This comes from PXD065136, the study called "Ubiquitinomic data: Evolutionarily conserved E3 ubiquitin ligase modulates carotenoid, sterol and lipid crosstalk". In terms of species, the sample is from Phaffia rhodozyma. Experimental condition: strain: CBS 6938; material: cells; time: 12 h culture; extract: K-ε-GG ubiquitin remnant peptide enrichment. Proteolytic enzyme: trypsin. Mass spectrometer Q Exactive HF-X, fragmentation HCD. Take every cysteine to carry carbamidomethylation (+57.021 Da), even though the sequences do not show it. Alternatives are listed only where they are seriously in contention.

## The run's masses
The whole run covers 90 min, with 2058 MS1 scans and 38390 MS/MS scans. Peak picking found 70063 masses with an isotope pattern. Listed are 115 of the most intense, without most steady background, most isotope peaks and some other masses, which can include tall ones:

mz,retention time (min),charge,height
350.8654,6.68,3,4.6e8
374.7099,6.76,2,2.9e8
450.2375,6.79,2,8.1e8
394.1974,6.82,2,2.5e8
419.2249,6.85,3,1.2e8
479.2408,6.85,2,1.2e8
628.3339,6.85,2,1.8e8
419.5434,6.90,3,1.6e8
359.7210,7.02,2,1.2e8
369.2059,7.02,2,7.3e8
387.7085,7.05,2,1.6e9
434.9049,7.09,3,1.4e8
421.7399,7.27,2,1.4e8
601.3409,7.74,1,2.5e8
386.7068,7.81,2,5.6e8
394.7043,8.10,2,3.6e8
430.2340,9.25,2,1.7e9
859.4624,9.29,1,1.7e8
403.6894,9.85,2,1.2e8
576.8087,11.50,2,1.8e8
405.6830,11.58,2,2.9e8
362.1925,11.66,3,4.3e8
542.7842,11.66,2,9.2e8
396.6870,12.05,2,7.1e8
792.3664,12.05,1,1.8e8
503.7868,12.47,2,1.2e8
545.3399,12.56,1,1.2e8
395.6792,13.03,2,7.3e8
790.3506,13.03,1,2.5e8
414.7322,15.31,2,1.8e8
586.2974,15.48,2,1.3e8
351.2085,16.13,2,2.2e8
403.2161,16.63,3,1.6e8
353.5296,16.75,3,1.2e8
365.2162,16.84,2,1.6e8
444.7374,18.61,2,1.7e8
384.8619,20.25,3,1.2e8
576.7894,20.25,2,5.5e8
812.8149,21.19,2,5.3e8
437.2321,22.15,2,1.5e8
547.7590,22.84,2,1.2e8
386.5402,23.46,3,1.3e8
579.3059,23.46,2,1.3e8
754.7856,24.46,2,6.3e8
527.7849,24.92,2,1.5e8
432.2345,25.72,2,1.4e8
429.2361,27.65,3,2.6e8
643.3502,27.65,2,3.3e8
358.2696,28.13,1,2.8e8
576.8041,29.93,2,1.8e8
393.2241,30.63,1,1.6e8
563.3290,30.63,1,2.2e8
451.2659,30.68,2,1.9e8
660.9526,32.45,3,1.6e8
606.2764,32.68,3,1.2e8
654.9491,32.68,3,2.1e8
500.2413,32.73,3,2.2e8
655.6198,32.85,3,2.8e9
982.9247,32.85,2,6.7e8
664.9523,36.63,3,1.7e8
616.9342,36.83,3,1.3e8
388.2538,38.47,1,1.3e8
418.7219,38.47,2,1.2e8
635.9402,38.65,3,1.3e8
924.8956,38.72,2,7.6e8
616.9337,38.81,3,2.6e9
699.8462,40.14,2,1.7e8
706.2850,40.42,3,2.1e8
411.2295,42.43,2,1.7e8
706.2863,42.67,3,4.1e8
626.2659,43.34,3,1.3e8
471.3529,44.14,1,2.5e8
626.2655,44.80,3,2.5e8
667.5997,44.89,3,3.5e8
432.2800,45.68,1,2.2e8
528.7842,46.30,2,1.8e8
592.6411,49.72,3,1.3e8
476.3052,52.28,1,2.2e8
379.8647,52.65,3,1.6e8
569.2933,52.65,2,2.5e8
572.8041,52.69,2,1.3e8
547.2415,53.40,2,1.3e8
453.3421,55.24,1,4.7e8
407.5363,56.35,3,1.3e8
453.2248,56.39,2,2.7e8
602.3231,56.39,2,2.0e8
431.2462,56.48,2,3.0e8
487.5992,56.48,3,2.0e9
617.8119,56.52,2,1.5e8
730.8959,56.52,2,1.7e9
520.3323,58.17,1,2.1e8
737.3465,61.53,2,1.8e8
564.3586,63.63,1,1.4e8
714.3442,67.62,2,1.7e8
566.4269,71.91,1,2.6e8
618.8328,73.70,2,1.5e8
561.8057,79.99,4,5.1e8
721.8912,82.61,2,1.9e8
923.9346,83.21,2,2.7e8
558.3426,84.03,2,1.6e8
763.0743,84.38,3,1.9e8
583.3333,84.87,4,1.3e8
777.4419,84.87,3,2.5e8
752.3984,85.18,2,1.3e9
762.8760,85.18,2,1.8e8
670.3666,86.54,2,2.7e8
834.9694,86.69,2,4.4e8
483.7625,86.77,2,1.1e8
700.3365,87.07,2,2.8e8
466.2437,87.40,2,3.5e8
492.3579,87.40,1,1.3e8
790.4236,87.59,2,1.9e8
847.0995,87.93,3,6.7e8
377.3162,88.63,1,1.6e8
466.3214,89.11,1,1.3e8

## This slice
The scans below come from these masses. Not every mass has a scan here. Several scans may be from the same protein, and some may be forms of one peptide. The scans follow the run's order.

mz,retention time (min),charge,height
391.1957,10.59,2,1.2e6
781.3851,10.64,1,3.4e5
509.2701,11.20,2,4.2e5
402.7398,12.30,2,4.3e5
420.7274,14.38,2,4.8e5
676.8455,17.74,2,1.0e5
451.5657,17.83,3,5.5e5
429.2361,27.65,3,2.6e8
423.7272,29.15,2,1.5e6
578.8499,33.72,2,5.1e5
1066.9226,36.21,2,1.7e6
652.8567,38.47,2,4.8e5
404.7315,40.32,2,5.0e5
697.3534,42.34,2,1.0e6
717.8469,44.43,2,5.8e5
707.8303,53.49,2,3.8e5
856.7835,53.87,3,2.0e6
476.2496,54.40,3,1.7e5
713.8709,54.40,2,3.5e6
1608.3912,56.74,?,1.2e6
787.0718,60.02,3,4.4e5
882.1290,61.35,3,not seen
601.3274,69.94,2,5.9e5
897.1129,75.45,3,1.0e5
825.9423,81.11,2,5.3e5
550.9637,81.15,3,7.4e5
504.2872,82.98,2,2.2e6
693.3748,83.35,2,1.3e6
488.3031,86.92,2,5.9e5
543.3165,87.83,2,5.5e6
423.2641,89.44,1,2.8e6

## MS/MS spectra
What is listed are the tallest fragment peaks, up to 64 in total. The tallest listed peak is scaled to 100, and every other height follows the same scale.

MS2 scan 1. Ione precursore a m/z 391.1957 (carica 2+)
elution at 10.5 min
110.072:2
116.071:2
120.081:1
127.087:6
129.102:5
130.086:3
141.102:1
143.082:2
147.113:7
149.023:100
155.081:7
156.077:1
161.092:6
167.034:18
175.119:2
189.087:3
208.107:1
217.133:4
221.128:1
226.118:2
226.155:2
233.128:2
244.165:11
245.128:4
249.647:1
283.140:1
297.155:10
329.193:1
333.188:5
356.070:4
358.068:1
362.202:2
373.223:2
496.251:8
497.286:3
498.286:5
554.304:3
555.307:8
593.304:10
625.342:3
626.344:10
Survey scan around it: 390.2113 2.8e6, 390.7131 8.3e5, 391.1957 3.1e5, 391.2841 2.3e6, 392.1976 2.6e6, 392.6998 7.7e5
First choice: TSPYGTR
Probability: 95%
From: R3H domain-containing protein (A0A0F7SGH6, Phaffia rhodozyma)
Peak labels: [(161.092, "a2"), (175.119, "y1"), (189.087, "b2"), (297.155, "y5^2"), (333.188, "y3"), (496.251, "y4"), (593.304, "y5")]

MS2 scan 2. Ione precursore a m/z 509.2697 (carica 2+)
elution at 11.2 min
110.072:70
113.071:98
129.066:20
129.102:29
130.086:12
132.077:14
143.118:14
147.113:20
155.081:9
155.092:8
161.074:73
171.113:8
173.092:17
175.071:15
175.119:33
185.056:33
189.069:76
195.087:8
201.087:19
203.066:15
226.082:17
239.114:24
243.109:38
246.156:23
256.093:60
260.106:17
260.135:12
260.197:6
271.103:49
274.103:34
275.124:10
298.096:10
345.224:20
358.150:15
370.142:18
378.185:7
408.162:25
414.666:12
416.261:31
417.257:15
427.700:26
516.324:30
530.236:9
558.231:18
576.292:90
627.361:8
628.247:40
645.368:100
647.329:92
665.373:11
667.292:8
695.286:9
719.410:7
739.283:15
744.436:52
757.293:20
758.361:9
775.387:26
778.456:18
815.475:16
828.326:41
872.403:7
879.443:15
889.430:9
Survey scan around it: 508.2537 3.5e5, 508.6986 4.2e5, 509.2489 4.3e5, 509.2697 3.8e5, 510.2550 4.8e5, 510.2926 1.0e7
First choice: DSAVEVK(+114.04)R
Probability: 99%
From: Uncharacterized protein (A0A0F7SGZ5, Phaffia rhodozyma)
Peak labels: [(175.071, "a2"), (175.119, "y1"), (185.056, "b2-H2O"), (203.066, "b2"), (256.093, "b3-H2O"), (274.103, "b3"), (417.257, "y2"), (516.324, "y3"), (627.361, "y4-H2O"), (645.368, "y4"), (744.436, "y5"), (815.475, "y6")]

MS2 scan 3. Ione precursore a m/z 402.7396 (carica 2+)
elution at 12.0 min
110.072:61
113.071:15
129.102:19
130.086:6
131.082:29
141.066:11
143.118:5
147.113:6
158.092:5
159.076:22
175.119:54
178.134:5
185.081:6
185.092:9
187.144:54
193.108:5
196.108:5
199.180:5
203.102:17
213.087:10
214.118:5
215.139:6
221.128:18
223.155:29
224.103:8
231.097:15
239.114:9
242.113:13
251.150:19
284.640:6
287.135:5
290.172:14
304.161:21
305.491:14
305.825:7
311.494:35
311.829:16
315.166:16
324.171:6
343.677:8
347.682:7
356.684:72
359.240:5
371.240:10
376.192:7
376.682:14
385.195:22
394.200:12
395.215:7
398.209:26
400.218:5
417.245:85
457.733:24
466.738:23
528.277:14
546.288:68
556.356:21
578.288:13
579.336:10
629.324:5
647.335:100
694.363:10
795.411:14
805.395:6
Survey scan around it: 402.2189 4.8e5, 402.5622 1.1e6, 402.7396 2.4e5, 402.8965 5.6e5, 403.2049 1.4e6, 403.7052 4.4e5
First choice: unknown

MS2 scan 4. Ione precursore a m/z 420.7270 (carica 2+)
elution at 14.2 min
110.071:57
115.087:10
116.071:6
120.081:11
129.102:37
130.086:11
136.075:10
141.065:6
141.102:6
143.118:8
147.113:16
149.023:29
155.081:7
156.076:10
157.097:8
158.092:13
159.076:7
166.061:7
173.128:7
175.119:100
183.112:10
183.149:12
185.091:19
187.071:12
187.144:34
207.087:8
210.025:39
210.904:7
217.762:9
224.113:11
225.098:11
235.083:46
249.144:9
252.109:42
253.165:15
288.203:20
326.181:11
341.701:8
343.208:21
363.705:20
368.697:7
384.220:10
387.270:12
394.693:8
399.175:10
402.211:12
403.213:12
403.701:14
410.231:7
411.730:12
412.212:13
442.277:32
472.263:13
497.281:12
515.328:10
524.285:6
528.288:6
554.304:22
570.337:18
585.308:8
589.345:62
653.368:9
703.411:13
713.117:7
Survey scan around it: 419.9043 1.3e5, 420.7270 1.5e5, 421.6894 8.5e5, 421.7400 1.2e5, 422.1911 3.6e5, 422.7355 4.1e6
First choice: NHFVPAR
Probability: 99%
From: Uncharacterized protein (A0A0F7SGZ5, Phaffia rhodozyma)
Peak labels: [(110.071, "Imm-H"), (120.081, "Imm-F"), (158.092, "y1-NH3"), (175.119, "y1"), (224.113, "a2"), (235.083, "b2-NH3"), (252.109, "b2"), (326.181, "y3-NH3"), (343.208, "y3"), (363.705, "y6^2"), (399.175, "b3"), (412.212, "precursor-NH3^2"), (442.277, "y4"), (589.345, "y5")]

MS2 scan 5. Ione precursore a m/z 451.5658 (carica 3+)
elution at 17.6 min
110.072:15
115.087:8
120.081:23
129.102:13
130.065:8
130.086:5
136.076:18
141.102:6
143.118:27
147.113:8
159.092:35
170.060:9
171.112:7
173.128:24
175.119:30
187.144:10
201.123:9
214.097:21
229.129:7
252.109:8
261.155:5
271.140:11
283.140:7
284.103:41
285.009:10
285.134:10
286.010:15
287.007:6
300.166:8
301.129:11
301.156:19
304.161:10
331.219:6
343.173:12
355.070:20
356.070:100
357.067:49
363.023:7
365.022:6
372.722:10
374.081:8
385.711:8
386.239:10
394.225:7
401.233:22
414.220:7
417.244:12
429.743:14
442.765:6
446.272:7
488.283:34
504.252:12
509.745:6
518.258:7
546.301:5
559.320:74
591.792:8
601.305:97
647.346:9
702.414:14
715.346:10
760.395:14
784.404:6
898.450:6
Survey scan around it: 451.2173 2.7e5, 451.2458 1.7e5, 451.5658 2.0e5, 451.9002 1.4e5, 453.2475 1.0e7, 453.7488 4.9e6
First choice: GLFHNHSNTVAR
Probability: 99%
From: Drebrins and related actin binding proteins (A0A0F7SLZ2, Phaffia rhodozyma)
Peak labels: [(110.072, "Imm-H"), (120.081, "Imm-F"), (143.118, "a2"), (171.112, "b2"), (175.119, "y1"), (229.129, "y2-NH3"), (446.272, "y4"), (509.745, "y9-NH3^2"), (518.258, "y9^2"), (591.792, "y10^2"), (647.346, "y6"), (784.404, "y7"), (898.450, "y8")]

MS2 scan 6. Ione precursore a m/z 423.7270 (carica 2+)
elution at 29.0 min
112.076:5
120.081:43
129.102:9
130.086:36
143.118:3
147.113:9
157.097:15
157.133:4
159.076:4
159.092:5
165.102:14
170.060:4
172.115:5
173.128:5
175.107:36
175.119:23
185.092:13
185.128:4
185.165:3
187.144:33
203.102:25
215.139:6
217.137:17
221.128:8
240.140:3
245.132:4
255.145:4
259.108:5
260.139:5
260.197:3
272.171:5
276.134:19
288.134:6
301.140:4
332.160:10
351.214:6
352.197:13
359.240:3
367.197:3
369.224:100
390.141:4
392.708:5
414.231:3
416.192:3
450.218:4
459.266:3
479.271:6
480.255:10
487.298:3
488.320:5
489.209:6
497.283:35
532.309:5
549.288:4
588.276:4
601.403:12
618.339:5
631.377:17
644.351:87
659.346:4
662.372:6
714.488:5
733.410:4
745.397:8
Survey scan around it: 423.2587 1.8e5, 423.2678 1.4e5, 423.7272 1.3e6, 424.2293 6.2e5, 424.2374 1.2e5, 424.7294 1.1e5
First choice: TTFQPPR
Probability: 99%
From: Drebrins and related actin binding proteins (A0A0F7SLZ2, Phaffia rhodozyma)
Peak labels: [(120.081, "Imm-F"), (175.107, "a2"), (175.119, "y1"), (185.092, "b2-H2O"), (203.102, "b2"), (255.145, "y2-NH3"), (272.171, "y2"), (276.134, "int. FQ"), (332.160, "b3-H2O"), (351.214, "y3-H2O"), (352.197, "y3-NH3"), (369.224, "y3"), (479.271, "y4-H2O"), (480.255, "y4-NH3"), (497.283, "y4"), (644.351, "y5"), (745.397, "y6")]

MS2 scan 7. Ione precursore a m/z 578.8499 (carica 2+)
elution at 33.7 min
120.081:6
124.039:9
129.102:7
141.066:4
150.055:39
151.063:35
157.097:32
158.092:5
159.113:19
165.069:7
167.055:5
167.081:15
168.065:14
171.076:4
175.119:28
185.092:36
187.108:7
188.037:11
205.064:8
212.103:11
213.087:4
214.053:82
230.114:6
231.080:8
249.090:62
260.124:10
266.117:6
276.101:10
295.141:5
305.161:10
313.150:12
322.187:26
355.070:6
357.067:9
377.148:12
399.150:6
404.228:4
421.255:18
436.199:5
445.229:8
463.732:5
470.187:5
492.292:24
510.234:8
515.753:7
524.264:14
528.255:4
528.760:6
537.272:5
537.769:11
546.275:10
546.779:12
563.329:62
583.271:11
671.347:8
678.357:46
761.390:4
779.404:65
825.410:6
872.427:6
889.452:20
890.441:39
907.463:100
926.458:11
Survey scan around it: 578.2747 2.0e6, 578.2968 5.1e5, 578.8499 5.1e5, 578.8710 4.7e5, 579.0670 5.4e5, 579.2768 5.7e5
First choice: unassigned

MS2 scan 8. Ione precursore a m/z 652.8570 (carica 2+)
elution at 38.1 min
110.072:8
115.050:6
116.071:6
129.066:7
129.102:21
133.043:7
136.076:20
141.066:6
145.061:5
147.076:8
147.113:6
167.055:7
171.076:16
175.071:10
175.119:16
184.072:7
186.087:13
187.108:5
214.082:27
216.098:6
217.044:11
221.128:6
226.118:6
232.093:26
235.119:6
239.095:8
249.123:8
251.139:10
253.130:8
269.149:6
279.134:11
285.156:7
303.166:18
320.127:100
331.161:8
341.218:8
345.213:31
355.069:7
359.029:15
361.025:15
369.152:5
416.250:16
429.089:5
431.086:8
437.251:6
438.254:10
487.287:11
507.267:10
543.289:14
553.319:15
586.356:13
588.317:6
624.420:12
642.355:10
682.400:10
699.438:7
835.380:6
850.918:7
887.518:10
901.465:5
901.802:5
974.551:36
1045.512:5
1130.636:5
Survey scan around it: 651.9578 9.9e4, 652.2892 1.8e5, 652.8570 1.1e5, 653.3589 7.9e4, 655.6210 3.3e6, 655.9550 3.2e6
First choice: SSGVSSTIVAAPTK
Probability: 99%
From: Drebrins and related actin binding proteins (A0A0F7SLZ2, Phaffia rhodozyma)
Peak labels: [(129.102, "y1-H2O"), (147.076, "a2"), (147.113, "y1"), (175.071, "b2"), (214.082, "b3-H2O"), (232.093, "b3"), (303.166, "a4"), (331.161, "b4"), (341.218, "y7-H2O^2"), (345.213, "y3"), (416.250, "y4"), (487.287, "y5"), (586.356, "y6"), (699.438, "y7"), (887.518, "y9"), (974.551, "y10"), (1130.636, "y12")]

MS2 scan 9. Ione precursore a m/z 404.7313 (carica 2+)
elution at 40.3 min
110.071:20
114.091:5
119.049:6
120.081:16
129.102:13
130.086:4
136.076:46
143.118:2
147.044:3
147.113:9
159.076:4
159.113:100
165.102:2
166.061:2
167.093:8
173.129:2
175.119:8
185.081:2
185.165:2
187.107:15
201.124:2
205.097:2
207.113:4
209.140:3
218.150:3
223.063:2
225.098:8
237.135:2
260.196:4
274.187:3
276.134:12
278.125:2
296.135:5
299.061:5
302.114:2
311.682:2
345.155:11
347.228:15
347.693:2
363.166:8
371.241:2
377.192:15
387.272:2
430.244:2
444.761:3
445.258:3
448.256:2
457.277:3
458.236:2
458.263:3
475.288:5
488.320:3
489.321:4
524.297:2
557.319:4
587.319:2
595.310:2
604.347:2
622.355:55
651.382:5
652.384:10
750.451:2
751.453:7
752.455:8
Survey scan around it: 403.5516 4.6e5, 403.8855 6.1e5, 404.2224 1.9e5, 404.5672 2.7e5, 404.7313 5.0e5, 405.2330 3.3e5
First choice: SVFQSIK
Probability: 99%
From: Drebrins and related actin binding proteins (A0A0F7SLZ2, Phaffia rhodozyma)
Peak labels: [(120.081, "Imm-F"), (129.102, "y1-H2O"), (130.086, "y1-NH3"), (147.113, "y1"), (159.113, "a2"), (173.129, "int. SI-CO"), (187.107, "b2"), (201.124, "int. SI"), (260.196, "y2"), (276.134, "int. FQ"), (311.682, "y5^2"), (345.155, "int. FQS-H2O"), (347.228, "y3"), (363.166, "int. FQS"), (457.277, "y4-H2O"), (458.263, "y4-NH3"), (475.288, "y4"), (604.347, "y5-H2O"), (622.355, "y5")]
Further peaks fit a co-eluting peptide: YASHVYTLVR [z=3] - y1 175.119, y2 274.187, y3 387.272, y4 488.320, y5 651.382, y6 750.451

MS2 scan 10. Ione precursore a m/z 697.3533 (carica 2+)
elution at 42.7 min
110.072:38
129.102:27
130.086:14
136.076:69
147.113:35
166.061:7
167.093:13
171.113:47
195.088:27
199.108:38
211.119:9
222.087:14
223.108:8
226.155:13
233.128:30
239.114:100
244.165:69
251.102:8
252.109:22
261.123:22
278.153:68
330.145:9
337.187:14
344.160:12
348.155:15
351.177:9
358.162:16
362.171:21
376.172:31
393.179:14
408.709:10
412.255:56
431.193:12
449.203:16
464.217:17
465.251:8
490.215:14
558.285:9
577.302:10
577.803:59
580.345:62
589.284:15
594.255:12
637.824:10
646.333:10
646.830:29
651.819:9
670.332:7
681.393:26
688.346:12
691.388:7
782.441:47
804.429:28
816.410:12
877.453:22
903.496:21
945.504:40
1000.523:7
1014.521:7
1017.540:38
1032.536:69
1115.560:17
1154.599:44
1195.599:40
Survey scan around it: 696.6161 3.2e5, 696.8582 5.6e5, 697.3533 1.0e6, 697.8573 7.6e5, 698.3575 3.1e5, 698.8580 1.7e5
First choice: TPYSYTTPAPAPK
Probability: 99%
From: Drebrins and related actin binding proteins (A0A0F7SLZ2, Phaffia rhodozyma)
Peak labels: [(129.102, "y1-H2O"), (130.086, "y1-NH3"), (136.076, "Imm-Y"), (147.113, "y1"), (171.113, "a2"), (199.108, "b2"), (223.108, "int. YS-CO"), (226.155, "y2-H2O"), (233.128, "int. PY-CO"), (244.165, "y2"), (251.102, "int. YS"), (261.123, "int. PY"), (330.145, "int. PYS-H2O"), (337.187, "int. PAPA"), (344.160, "b3-H2O"), (348.155, "int. PYS"), (362.171, "b3"), (412.255, "y4"), (431.193, "b4-H2O"), (449.203, "b4"), (580.345, "y6"), (594.255, "b5-H2O"), (637.824, "y12-H2O^2"), (646.830, "y12^2"), (681.393, "y7"), (688.346, "precursor-H2O^2"), (782.441, "y8"), (945.504, "y9"), (1014.521, "y10-H2O"), (1032.536, "y10"), (1195.599, "y11")]
Further peaks fit a co-eluting peptide: THHNVGGLLADMK [z=2] - b2 239.114, y2 278.153, b3 376.172, y3 393.179, y4 464.217, b4 490.215, y5 577.302, b5 589.284, y8 804.429, b8 816.410, y9 903.496, y10 1017.540, b11 1115.560, y11 1154.599

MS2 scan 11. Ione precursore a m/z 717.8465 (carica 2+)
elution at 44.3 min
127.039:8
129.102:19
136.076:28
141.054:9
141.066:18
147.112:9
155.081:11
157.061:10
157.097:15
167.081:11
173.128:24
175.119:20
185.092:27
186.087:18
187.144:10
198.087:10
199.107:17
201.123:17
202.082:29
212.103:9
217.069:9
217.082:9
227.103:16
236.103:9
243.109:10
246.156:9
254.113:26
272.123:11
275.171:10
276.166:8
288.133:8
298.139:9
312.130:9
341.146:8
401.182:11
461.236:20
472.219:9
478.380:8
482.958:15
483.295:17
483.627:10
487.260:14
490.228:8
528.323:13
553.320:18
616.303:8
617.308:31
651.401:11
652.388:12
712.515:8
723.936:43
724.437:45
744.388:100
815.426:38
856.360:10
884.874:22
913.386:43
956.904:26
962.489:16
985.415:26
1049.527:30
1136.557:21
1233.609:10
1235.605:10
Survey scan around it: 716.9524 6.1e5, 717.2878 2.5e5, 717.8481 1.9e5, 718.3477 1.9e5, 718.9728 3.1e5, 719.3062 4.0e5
First choice: SNPSSFAPSVGEGAK
Probability: 99%
From: Drebrins and related actin binding proteins (A0A0F7SLZ2, Phaffia rhodozyma)
Peak labels: [(129.102, "y1-H2O"), (147.112, "y1"), (201.123, "y2-NH3"), (202.082, "b2"), (254.113, "int. PSS-H2O"), (272.123, "int. PSS"), (275.171, "y3"), (461.236, "y5"), (490.228, "int. PSSFA"), (617.308, "y13^2"), (744.388, "y8"), (815.426, "y9"), (962.489, "y10"), (1049.527, "y11"), (1136.557, "y12"), (1233.609, "y13")]

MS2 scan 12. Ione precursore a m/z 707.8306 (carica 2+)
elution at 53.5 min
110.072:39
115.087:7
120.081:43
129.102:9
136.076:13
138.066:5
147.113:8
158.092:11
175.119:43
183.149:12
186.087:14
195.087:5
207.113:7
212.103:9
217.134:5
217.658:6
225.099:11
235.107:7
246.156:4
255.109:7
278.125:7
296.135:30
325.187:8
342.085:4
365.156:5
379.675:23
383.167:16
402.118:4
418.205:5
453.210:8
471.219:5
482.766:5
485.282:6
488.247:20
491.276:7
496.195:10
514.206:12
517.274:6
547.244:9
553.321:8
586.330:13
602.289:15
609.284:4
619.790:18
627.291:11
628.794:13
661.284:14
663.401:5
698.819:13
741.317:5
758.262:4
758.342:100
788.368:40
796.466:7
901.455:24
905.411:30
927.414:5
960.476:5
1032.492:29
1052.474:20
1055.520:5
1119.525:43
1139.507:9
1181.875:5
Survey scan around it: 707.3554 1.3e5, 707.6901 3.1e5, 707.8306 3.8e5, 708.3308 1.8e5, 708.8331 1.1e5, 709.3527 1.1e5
First choice: TGHSMIWNPTDR
Probability: 99%
From: Muskelin (A0A0F7SQD2, Phaffia rhodozyma)
Peak labels: [(110.072, "Imm-H"), (158.092, "y1-NH3"), (175.119, "y1"), (195.087, "int. GH"), (212.103, "int. NP"), (225.099, "int. HS"), (278.125, "b3-H2O"), (296.135, "b3"), (365.156, "b4-H2O"), (383.167, "b4"), (471.219, "y4-NH3"), (488.247, "y4"), (496.195, "b5-H2O"), (514.206, "b5"), (602.289, "y5"), (609.284, "b6-H2O"), (619.790, "y10-H2O^2"), (627.291, "b6"), (628.794, "y10^2"), (698.819, "precursor-H2O^2"), (788.368, "y6"), (901.455, "y7"), (927.414, "b8"), (1032.492, "y8"), (1119.525, "y9")]

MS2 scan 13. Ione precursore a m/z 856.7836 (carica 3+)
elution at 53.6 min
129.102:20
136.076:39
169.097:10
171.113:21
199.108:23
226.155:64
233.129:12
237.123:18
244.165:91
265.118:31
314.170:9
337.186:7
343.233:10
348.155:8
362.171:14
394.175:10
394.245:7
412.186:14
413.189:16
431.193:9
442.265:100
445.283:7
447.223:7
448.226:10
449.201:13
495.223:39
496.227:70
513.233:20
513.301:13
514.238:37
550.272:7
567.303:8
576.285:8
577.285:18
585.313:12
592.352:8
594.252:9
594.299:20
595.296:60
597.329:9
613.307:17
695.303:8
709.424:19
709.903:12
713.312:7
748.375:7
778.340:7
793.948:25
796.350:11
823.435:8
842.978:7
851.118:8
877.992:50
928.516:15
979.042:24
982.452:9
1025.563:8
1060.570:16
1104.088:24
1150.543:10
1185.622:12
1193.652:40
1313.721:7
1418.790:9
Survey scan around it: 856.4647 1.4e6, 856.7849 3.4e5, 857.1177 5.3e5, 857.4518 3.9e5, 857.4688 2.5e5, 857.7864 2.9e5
Compared with scan 10, this peptide measures about 1174.64 Da heavier. The peaks in common include that scan's b2, b3 and b4. Moved by the same mass: scan 10's y2 to 1418.790 (y15 here).
First choice: TPYSYTTPAPAPKPASSAAPVAPPTK
Probability: 95%
From: Drebrins and related actin binding proteins (A0A0F7SLZ2, Phaffia rhodozyma)
Peak labels: [(129.102, "y1-H2O"), (136.076, "Imm-Y"), (169.097, "int. PA"), (171.113, "a2"), (199.108, "b2"), (226.155, "int. PK"), (237.123, "int. YT-CO"), (265.118, "int. YT"), (337.186, "int. PAPA"), (348.155, "int. PYS"), (362.171, "b3"), (394.245, "int. PAPK"), (431.193, "b4-H2O"), (442.265, "y4"), (449.201, "b4"), (513.301, "y5"), (594.252, "b5-H2O"), (597.329, "y13^2"), (695.303, "b6-H2O"), (709.424, "y7"), (709.903, "y15^2"), (713.312, "b6"), (793.948, "y17^2"), (796.350, "b7-H2O"), (877.992, "y19^2"), (928.516, "y20^2"), (979.042, "y21^2"), (982.452, "b9"), (1025.563, "y11"), (1060.570, "y22^2"), (1104.088, "y23^2"), (1150.543, "b11"), (1185.622, "y24^2"), (1193.652, "y13"), (1418.790, "y15")]

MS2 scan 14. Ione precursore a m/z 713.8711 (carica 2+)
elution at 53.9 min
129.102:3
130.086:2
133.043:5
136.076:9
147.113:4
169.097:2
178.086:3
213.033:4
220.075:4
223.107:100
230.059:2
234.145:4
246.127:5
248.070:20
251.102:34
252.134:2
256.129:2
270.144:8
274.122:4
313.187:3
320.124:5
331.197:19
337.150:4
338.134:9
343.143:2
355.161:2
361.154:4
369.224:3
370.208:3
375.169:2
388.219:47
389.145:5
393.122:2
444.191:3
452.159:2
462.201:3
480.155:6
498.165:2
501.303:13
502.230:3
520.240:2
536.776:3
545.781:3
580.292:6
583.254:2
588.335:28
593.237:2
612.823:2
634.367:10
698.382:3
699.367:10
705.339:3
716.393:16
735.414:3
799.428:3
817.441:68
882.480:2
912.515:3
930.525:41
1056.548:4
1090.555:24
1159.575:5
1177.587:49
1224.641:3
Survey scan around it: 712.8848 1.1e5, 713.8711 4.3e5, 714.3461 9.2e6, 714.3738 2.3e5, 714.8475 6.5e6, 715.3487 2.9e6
First choice: TTPASSFTPPAPPR
Probability: 90%
From: Drebrins and related actin binding proteins (A0A0F7SLZ2, Phaffia rhodozyma)
Peak labels: [(369.224, "y3"), (612.823, "y12^2"), (634.367, "y6"), (735.414, "y7"), (882.480, "y8"), (1056.548, "y10"), (1224.641, "y12")]
Further peaks fit a co-eluting peptide: SYSCLTQSLGPSK [z=2] - y1 147.113, y2 234.145, b2 251.102, y3 331.197, b3 338.134, y4 388.219, b4 498.165, y5 501.303, y6 588.335, y7 716.393, y8 817.441, y9 930.525, y10 1090.555, y11 1177.587

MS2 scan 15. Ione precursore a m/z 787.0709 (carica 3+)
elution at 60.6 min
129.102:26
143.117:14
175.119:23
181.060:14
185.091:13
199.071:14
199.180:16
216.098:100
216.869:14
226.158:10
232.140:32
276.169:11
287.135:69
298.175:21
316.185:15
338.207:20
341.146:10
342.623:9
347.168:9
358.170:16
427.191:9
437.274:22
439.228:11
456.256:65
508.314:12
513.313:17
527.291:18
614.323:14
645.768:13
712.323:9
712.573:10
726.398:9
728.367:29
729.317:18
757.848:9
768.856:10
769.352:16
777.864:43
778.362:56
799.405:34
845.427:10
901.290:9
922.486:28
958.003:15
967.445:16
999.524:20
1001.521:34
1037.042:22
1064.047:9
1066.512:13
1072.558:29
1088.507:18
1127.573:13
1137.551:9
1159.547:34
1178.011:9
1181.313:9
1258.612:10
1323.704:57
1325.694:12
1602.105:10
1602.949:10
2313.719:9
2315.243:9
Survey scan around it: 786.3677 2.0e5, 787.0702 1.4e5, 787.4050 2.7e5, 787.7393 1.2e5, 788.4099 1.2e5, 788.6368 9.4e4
First choice: SQAASAGSTFKPVQSLANSAPPSR
Probability: 99%
From: Drebrins and related actin binding proteins (A0A0F7SLZ2, Phaffia rhodozyma)
Peak labels: [(175.119, "y1"), (185.091, "int. PS"), (199.071, "b2-NH3"), (216.098, "b2"), (276.169, "int. FK"), (287.135, "b3"), (341.146, "b4-NH3"), (358.170, "b4"), (427.191, "b5-H2O"), (439.228, "y4-NH3"), (456.256, "y4"), (527.291, "y5"), (614.323, "y6"), (726.398, "y14^2"), (728.367, "y7"), (799.405, "y8"), (922.486, "y18^2"), (958.003, "y19^2"), (999.524, "y10"), (1001.521, "y20^2"), (1037.042, "y21^2"), (1064.047, "y22-NH3^2"), (1072.558, "y22^2"), (1127.573, "y11"), (1323.704, "y13")]

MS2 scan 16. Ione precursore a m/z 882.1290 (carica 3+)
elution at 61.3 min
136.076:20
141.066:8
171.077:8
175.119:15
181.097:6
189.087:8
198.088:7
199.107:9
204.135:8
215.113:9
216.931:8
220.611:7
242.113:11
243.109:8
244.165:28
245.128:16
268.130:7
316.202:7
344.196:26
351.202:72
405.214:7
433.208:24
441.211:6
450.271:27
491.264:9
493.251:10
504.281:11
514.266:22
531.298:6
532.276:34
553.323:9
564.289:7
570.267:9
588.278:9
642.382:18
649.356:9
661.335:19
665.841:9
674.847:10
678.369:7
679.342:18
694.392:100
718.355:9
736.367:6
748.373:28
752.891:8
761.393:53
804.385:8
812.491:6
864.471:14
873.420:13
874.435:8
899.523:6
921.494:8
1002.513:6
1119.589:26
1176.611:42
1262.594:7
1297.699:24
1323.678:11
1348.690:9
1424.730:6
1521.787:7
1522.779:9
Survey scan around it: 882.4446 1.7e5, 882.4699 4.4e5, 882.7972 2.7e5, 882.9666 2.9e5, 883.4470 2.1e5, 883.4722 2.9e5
First choice: not identified

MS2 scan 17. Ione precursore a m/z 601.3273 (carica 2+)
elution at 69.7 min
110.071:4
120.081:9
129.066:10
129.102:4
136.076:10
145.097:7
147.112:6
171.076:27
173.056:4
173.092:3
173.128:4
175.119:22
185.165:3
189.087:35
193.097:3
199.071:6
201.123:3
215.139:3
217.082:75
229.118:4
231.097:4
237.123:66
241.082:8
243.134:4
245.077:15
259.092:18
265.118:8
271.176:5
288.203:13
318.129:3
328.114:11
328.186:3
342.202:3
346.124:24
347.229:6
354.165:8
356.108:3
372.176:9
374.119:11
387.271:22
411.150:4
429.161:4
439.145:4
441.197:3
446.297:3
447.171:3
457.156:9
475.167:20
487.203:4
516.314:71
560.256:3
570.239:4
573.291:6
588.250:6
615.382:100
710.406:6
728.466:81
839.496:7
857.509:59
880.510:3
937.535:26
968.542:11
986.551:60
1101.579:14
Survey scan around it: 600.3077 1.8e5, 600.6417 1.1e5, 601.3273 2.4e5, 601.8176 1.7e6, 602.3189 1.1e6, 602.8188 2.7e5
First choice: TYGGLTYVSIK
Probability: 90%
From: Carboxypeptidase (A0A0F7SQ15, Phaffia rhodozyma)
Peak labels: [(129.102, "y1-H2O"), (136.076, "Imm-Y"), (147.112, "y1"), (237.123, "a2"), (265.118, "b2"), (347.229, "y3"), (446.297, "y4"), (710.406, "y6"), (880.510, "y8"), (937.535, "y9")]
Further peaks fit a co-eluting peptide: TDEELVEVIR [z=2] - y1 175.119, b2 217.082, y2 288.203, b3 346.124, y3 387.271, b4 475.167, y4 516.314, b5 588.250, y5 615.382, y6 728.466, y7 857.509, y8 986.551, y9 1101.579

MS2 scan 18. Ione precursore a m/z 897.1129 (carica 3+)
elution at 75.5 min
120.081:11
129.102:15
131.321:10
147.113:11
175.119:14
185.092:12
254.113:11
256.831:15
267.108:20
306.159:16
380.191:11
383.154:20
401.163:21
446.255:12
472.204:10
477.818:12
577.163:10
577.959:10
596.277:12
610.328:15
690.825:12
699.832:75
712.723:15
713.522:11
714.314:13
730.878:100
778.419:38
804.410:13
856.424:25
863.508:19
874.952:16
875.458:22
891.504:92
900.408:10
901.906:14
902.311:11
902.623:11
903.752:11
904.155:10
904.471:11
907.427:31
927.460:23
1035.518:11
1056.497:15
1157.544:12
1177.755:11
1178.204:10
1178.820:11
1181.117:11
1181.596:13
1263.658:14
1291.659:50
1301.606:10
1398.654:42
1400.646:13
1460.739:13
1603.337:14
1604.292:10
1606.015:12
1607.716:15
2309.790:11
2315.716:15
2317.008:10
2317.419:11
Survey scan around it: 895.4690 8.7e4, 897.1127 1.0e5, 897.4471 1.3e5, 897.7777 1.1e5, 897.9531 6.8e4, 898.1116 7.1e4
First choice: TRPAPSPALPSSEPGSTEAGSFSMSLK
Probability: 90%
From: R3H domain-containing protein (A0A0F7SGH6, Phaffia rhodozyma)
Peak labels: [(120.081, "Imm-F"), (129.102, "y1-H2O"), (147.113, "y1"), (401.163, "int. PSSE"), (446.255, "b9^2"), (472.204, "int. PGSTE"), (610.328, "b6"), (690.825, "y14-H2O^2"), (699.832, "y14^2"), (778.419, "b8"), (856.424, "y8"), (863.508, "a9"), (891.504, "b9"), (927.460, "y9"), (1056.497, "y10"), (1157.544, "y11"), (1291.659, "b13"), (1301.606, "y13"), (1398.654, "y14")]

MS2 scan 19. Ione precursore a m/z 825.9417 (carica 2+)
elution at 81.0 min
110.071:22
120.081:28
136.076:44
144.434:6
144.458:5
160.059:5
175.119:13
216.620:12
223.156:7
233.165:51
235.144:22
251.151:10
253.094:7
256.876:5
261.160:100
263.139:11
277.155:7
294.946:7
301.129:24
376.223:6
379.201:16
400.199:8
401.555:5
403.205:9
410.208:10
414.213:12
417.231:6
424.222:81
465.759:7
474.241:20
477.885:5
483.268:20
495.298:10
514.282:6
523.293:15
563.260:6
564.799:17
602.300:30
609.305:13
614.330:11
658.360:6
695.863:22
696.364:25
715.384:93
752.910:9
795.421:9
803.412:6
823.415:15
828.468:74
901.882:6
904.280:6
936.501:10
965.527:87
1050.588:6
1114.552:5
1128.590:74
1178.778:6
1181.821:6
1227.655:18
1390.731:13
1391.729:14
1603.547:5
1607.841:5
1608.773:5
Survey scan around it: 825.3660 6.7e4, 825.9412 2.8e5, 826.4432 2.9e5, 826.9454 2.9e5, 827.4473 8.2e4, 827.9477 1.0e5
First choice: FLYVYHIIQANNR
Probability: 99%
From: RNA polymerase I transcription factor (A0A0F7SSN4, Phaffia rhodozyma)
Peak labels: [(110.071, "Imm-H"), (120.081, "Imm-F"), (136.076, "Imm-Y"), (175.119, "y1"), (223.156, "int. HI-CO"), (233.165, "a2"), (235.144, "int. YV-CO"), (251.151, "int. HI"), (261.160, "b2"), (263.139, "int. YV"), (277.155, "int. LY"), (301.129, "int. YH"), (376.223, "int. LYV"), (400.199, "int. VYH"), (403.205, "y3"), (414.213, "int. YHI"), (424.222, "b3"), (474.241, "y4"), (483.268, "y8^2"), (495.298, "a4"), (523.293, "b4"), (563.260, "int. YVYH"), (564.799, "y9^2"), (602.300, "y5"), (614.330, "y10^2"), (695.863, "y11^2"), (696.364, "y11^2 M+1"), (715.384, "y6"), (795.421, "a6"), (823.415, "b6"), (828.468, "y7"), (936.501, "b7"), (965.527, "y8"), (1128.590, "y9"), (1227.655, "y10"), (1390.731, "y11"), (1391.729, "y11 M+1")]

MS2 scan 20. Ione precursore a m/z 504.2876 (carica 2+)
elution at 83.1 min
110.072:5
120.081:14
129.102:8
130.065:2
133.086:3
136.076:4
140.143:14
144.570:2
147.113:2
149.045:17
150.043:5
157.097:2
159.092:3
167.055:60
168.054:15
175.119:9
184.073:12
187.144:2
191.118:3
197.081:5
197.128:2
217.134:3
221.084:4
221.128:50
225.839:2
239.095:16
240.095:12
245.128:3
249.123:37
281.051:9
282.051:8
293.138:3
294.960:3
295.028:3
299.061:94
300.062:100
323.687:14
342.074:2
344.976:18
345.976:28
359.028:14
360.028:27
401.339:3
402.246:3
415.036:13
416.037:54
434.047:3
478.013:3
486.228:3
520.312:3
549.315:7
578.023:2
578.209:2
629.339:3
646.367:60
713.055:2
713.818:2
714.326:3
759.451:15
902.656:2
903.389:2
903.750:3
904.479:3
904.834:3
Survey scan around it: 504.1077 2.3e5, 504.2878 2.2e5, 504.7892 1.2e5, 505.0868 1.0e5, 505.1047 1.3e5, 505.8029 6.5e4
First choice: TFLPFVQR
Probability: 99%
From: Putative growth response protein (A0A0F7SND1, Phaffia rhodozyma)
Peak labels: [(120.081, "Imm-F"), (175.119, "y1"), (221.128, "a2"), (249.123, "b2"), (323.687, "y5^2"), (402.246, "y3"), (549.315, "y4"), (629.339, "y5-NH3"), (646.367, "y5"), (759.451, "y6")]

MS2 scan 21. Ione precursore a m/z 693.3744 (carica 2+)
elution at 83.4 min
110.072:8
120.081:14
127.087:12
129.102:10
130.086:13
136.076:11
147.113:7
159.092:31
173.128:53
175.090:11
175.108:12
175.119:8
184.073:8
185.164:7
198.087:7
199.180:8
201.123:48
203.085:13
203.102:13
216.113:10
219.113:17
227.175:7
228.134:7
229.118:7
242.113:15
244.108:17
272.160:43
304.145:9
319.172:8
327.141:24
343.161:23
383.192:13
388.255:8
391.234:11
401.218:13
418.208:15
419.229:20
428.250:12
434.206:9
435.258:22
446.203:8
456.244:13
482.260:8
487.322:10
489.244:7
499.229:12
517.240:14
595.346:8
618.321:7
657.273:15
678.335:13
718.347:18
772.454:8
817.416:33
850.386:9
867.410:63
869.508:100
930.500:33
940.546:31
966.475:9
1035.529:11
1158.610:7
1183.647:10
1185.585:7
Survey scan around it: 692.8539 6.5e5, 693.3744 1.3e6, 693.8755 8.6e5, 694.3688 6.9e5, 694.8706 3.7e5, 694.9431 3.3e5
First choice: TTGWAPGLDVLQK
Probability: 99%
From: RNA polymerase I transcription factor (A0A0F7SSN4, Phaffia rhodozyma)
Peak labels: [(129.102, "y1-H2O"), (130.086, "y1-NH3"), (147.113, "y1"), (159.092, "Imm-W"), (175.108, "a2"), (203.102, "b2"), (242.113, "b3-H2O"), (383.192, "int. PGLD"), (388.255, "y3"), (418.208, "a4"), (435.258, "y8^2"), (446.203, "b4"), (456.244, "int. DVLQ"), (482.260, "int. PGLDV"), (487.322, "y4"), (489.244, "a5"), (499.229, "b5-H2O"), (517.240, "b5"), (595.346, "int. PGLDVL"), (772.454, "y7"), (869.508, "y8"), (940.546, "y9"), (1183.647, "y11")]

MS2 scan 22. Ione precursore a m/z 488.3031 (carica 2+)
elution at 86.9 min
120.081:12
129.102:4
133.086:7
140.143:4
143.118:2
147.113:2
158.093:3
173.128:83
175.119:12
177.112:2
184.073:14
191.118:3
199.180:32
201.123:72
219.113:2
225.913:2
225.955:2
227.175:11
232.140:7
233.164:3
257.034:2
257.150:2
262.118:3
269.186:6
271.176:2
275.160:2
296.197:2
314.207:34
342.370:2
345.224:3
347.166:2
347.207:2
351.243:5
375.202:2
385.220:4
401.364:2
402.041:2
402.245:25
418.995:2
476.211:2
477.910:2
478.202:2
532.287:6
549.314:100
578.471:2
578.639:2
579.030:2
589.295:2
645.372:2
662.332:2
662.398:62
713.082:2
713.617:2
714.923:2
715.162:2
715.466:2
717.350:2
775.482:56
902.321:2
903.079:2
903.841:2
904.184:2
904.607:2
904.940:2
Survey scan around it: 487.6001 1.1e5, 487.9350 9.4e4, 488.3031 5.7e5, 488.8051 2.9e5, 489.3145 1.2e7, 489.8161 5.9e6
First choice: SLLIFGGLR
Probability: 99%
From: Muskelin (A0A0F7SQD2, Phaffia rhodozyma)
Peak labels: [(120.081, "Imm-F"), (158.093, "y1-NH3"), (173.128, "a2"), (175.119, "y1"), (199.180, "int. LL-CO"), (201.123, "b2"), (227.175, "int. LL"), (262.118, "int. FGG"), (271.176, "y2-NH3"), (275.160, "y5^2"), (296.197, "b3-H2O"), (314.207, "b3"), (345.224, "y3"), (375.202, "int. IFGG"), (385.220, "y4-NH3"), (402.245, "y4"), (532.287, "y5-NH3"), (549.314, "y5"), (645.372, "y6-NH3"), (662.398, "y6"), (775.482, "y7")]

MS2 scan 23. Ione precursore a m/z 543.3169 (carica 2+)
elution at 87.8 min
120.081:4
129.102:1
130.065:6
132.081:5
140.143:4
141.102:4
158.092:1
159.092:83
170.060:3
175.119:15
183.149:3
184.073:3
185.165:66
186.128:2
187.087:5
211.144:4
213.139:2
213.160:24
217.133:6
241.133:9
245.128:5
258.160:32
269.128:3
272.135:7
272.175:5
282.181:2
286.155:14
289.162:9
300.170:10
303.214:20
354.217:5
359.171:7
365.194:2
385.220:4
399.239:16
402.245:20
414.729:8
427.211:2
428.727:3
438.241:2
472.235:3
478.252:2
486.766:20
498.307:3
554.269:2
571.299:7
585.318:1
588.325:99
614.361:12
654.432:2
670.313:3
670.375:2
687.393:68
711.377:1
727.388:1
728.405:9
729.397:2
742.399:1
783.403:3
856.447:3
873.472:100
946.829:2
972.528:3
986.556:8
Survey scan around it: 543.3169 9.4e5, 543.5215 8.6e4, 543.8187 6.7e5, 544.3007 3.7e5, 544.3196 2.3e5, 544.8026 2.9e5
First choice: VLWVWLNR
Probability: 99%
From: Uncharacterized protein (A0A0F7SGZ5, Phaffia rhodozyma)
Peak labels: [(158.092, "y1-NH3"), (159.092, "Imm-W"), (175.119, "y1"), (185.165, "a2"), (213.160, "b2"), (272.135, "y2-NH3"), (272.175, "int. LW-CO"), (286.155, "y4-NH3^2"), (289.162, "y2"), (300.170, "int. LW"), (385.220, "y3-NH3"), (399.239, "b3"), (402.245, "y3"), (428.727, "y6-NH3^2"), (472.235, "int. WVW"), (498.307, "b4"), (571.299, "y4-NH3"), (585.318, "int. LWVW"), (588.325, "y4"), (687.393, "y5"), (856.447, "y6-NH3"), (873.472, "y6"), (986.556, "y7")]

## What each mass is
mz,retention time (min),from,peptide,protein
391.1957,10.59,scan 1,TSPYGTR,R3H domain-containing protein (A0A0F7SGH6)
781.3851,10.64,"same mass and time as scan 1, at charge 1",TSPYGTR,R3H domain-containing protein (A0A0F7SGH6)
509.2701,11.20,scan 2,DSAVEVK(+114.04)R,Uncharacterized protein (A0A0F7SGZ5)
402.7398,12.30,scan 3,unlabelled,-
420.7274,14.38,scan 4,NHFVPAR,Uncharacterized protein (A0A0F7SGZ5)
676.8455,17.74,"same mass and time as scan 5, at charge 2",GLFHNHSNTVAR,Drebrins and related actin binding proteins (A0A0F7SLZ2)
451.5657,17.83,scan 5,GLFHNHSNTVAR,Drebrins and related actin binding proteins (A0A0F7SLZ2)
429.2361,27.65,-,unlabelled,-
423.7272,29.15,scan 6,TTFQPPR,Drebrins and related actin binding proteins (A0A0F7SLZ2)
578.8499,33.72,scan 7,unlabelled,-
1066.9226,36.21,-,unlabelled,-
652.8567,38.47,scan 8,SSGVSSTIVAAPTK,Drebrins and related actin binding proteins (A0A0F7SLZ2)
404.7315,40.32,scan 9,SVFQSIK,Drebrins and related actin binding proteins (A0A0F7SLZ2)
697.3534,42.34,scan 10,TPYSYTTPAPAPK,Drebrins and related actin binding proteins (A0A0F7SLZ2)
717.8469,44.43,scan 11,SNPSSFAPSVGEGAK,Drebrins and related actin binding proteins (A0A0F7SLZ2)
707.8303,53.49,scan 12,TGHSMIWNPTDR,Muskelin (A0A0F7SQD2)
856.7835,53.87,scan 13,TPYSYTTPAPAPKPASSAAPVAPPTK,Drebrins and related actin binding proteins (A0A0F7SLZ2)
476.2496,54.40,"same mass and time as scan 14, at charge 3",TTPASSFTPPAPPR,Drebrins and related actin binding proteins (A0A0F7SLZ2)
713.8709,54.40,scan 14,TTPASSFTPPAPPR,Drebrins and related actin binding proteins (A0A0F7SLZ2)
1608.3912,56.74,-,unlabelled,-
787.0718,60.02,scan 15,SQAASAGSTFKPVQSLANSAPPSR,Drebrins and related actin binding proteins (A0A0F7SLZ2)
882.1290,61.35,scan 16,unlabelled,-
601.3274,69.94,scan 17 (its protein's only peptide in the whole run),TYGGLTYVSIK,Carboxypeptidase (A0A0F7SQ15) (rests on one peptide)
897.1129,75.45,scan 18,TRPAPSPALPSSEPGSTEAGSFSMSLK,R3H domain-containing protein (A0A0F7SGH6)
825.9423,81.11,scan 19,FLYVYHIIQANNR,RNA polymerase I transcription factor (A0A0F7SSN4)
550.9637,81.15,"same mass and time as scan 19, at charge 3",FLYVYHIIQANNR,RNA polymerase I transcription factor (A0A0F7SSN4)
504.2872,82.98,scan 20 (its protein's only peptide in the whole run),TFLPFVQR,Putative growth response protein (A0A0F7SND1) (rests on one peptide)
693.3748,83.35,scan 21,TTGWAPGLDVLQK,RNA polymerase I transcription factor (A0A0F7SSN4)
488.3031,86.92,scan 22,SLLIFGGLR,Muskelin (A0A0F7SQD2)
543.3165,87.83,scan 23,VLWVWLNR,Uncharacterized protein (A0A0F7SGZ5)
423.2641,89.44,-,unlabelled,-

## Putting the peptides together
- Scans 1 and 18: 2 peptides of R3H domain-containing protein (A0A0F7SGH6, Phaffia rhodozyma). These scans cover residues 98-124 and 259-265 of its 504 residues.
- Scans 2, 4 and 23: 3 peptides of Uncharacterized protein (A0A0F7SGZ5, Phaffia rhodozyma). These scans cover residues 8-14, 39-46 and 378-385 of its 400 residues.
- Scans 5, 6, 8, 9, 10, 11, 13, 14 and 15: 9 peptides of Drebrins and related actin binding proteins (A0A0F7SLZ2, Phaffia rhodozyma). These scans cover residues 93-104, 177-216, 240-254, 364-387, 464-477, 511-517 and 571-577 of its 749 residues.
- Scans 12 and 22: 2 peptides of Muskelin (A0A0F7SQD2, Phaffia rhodozyma). These scans cover residues 613-633 of its 927 residues.
- Scans 19 and 21: 2 peptides of RNA polymerase I transcription factor (A0A0F7SSN4, Phaffia rhodozyma). These scans cover residues 669-681 and 710-722 of its 885 residues.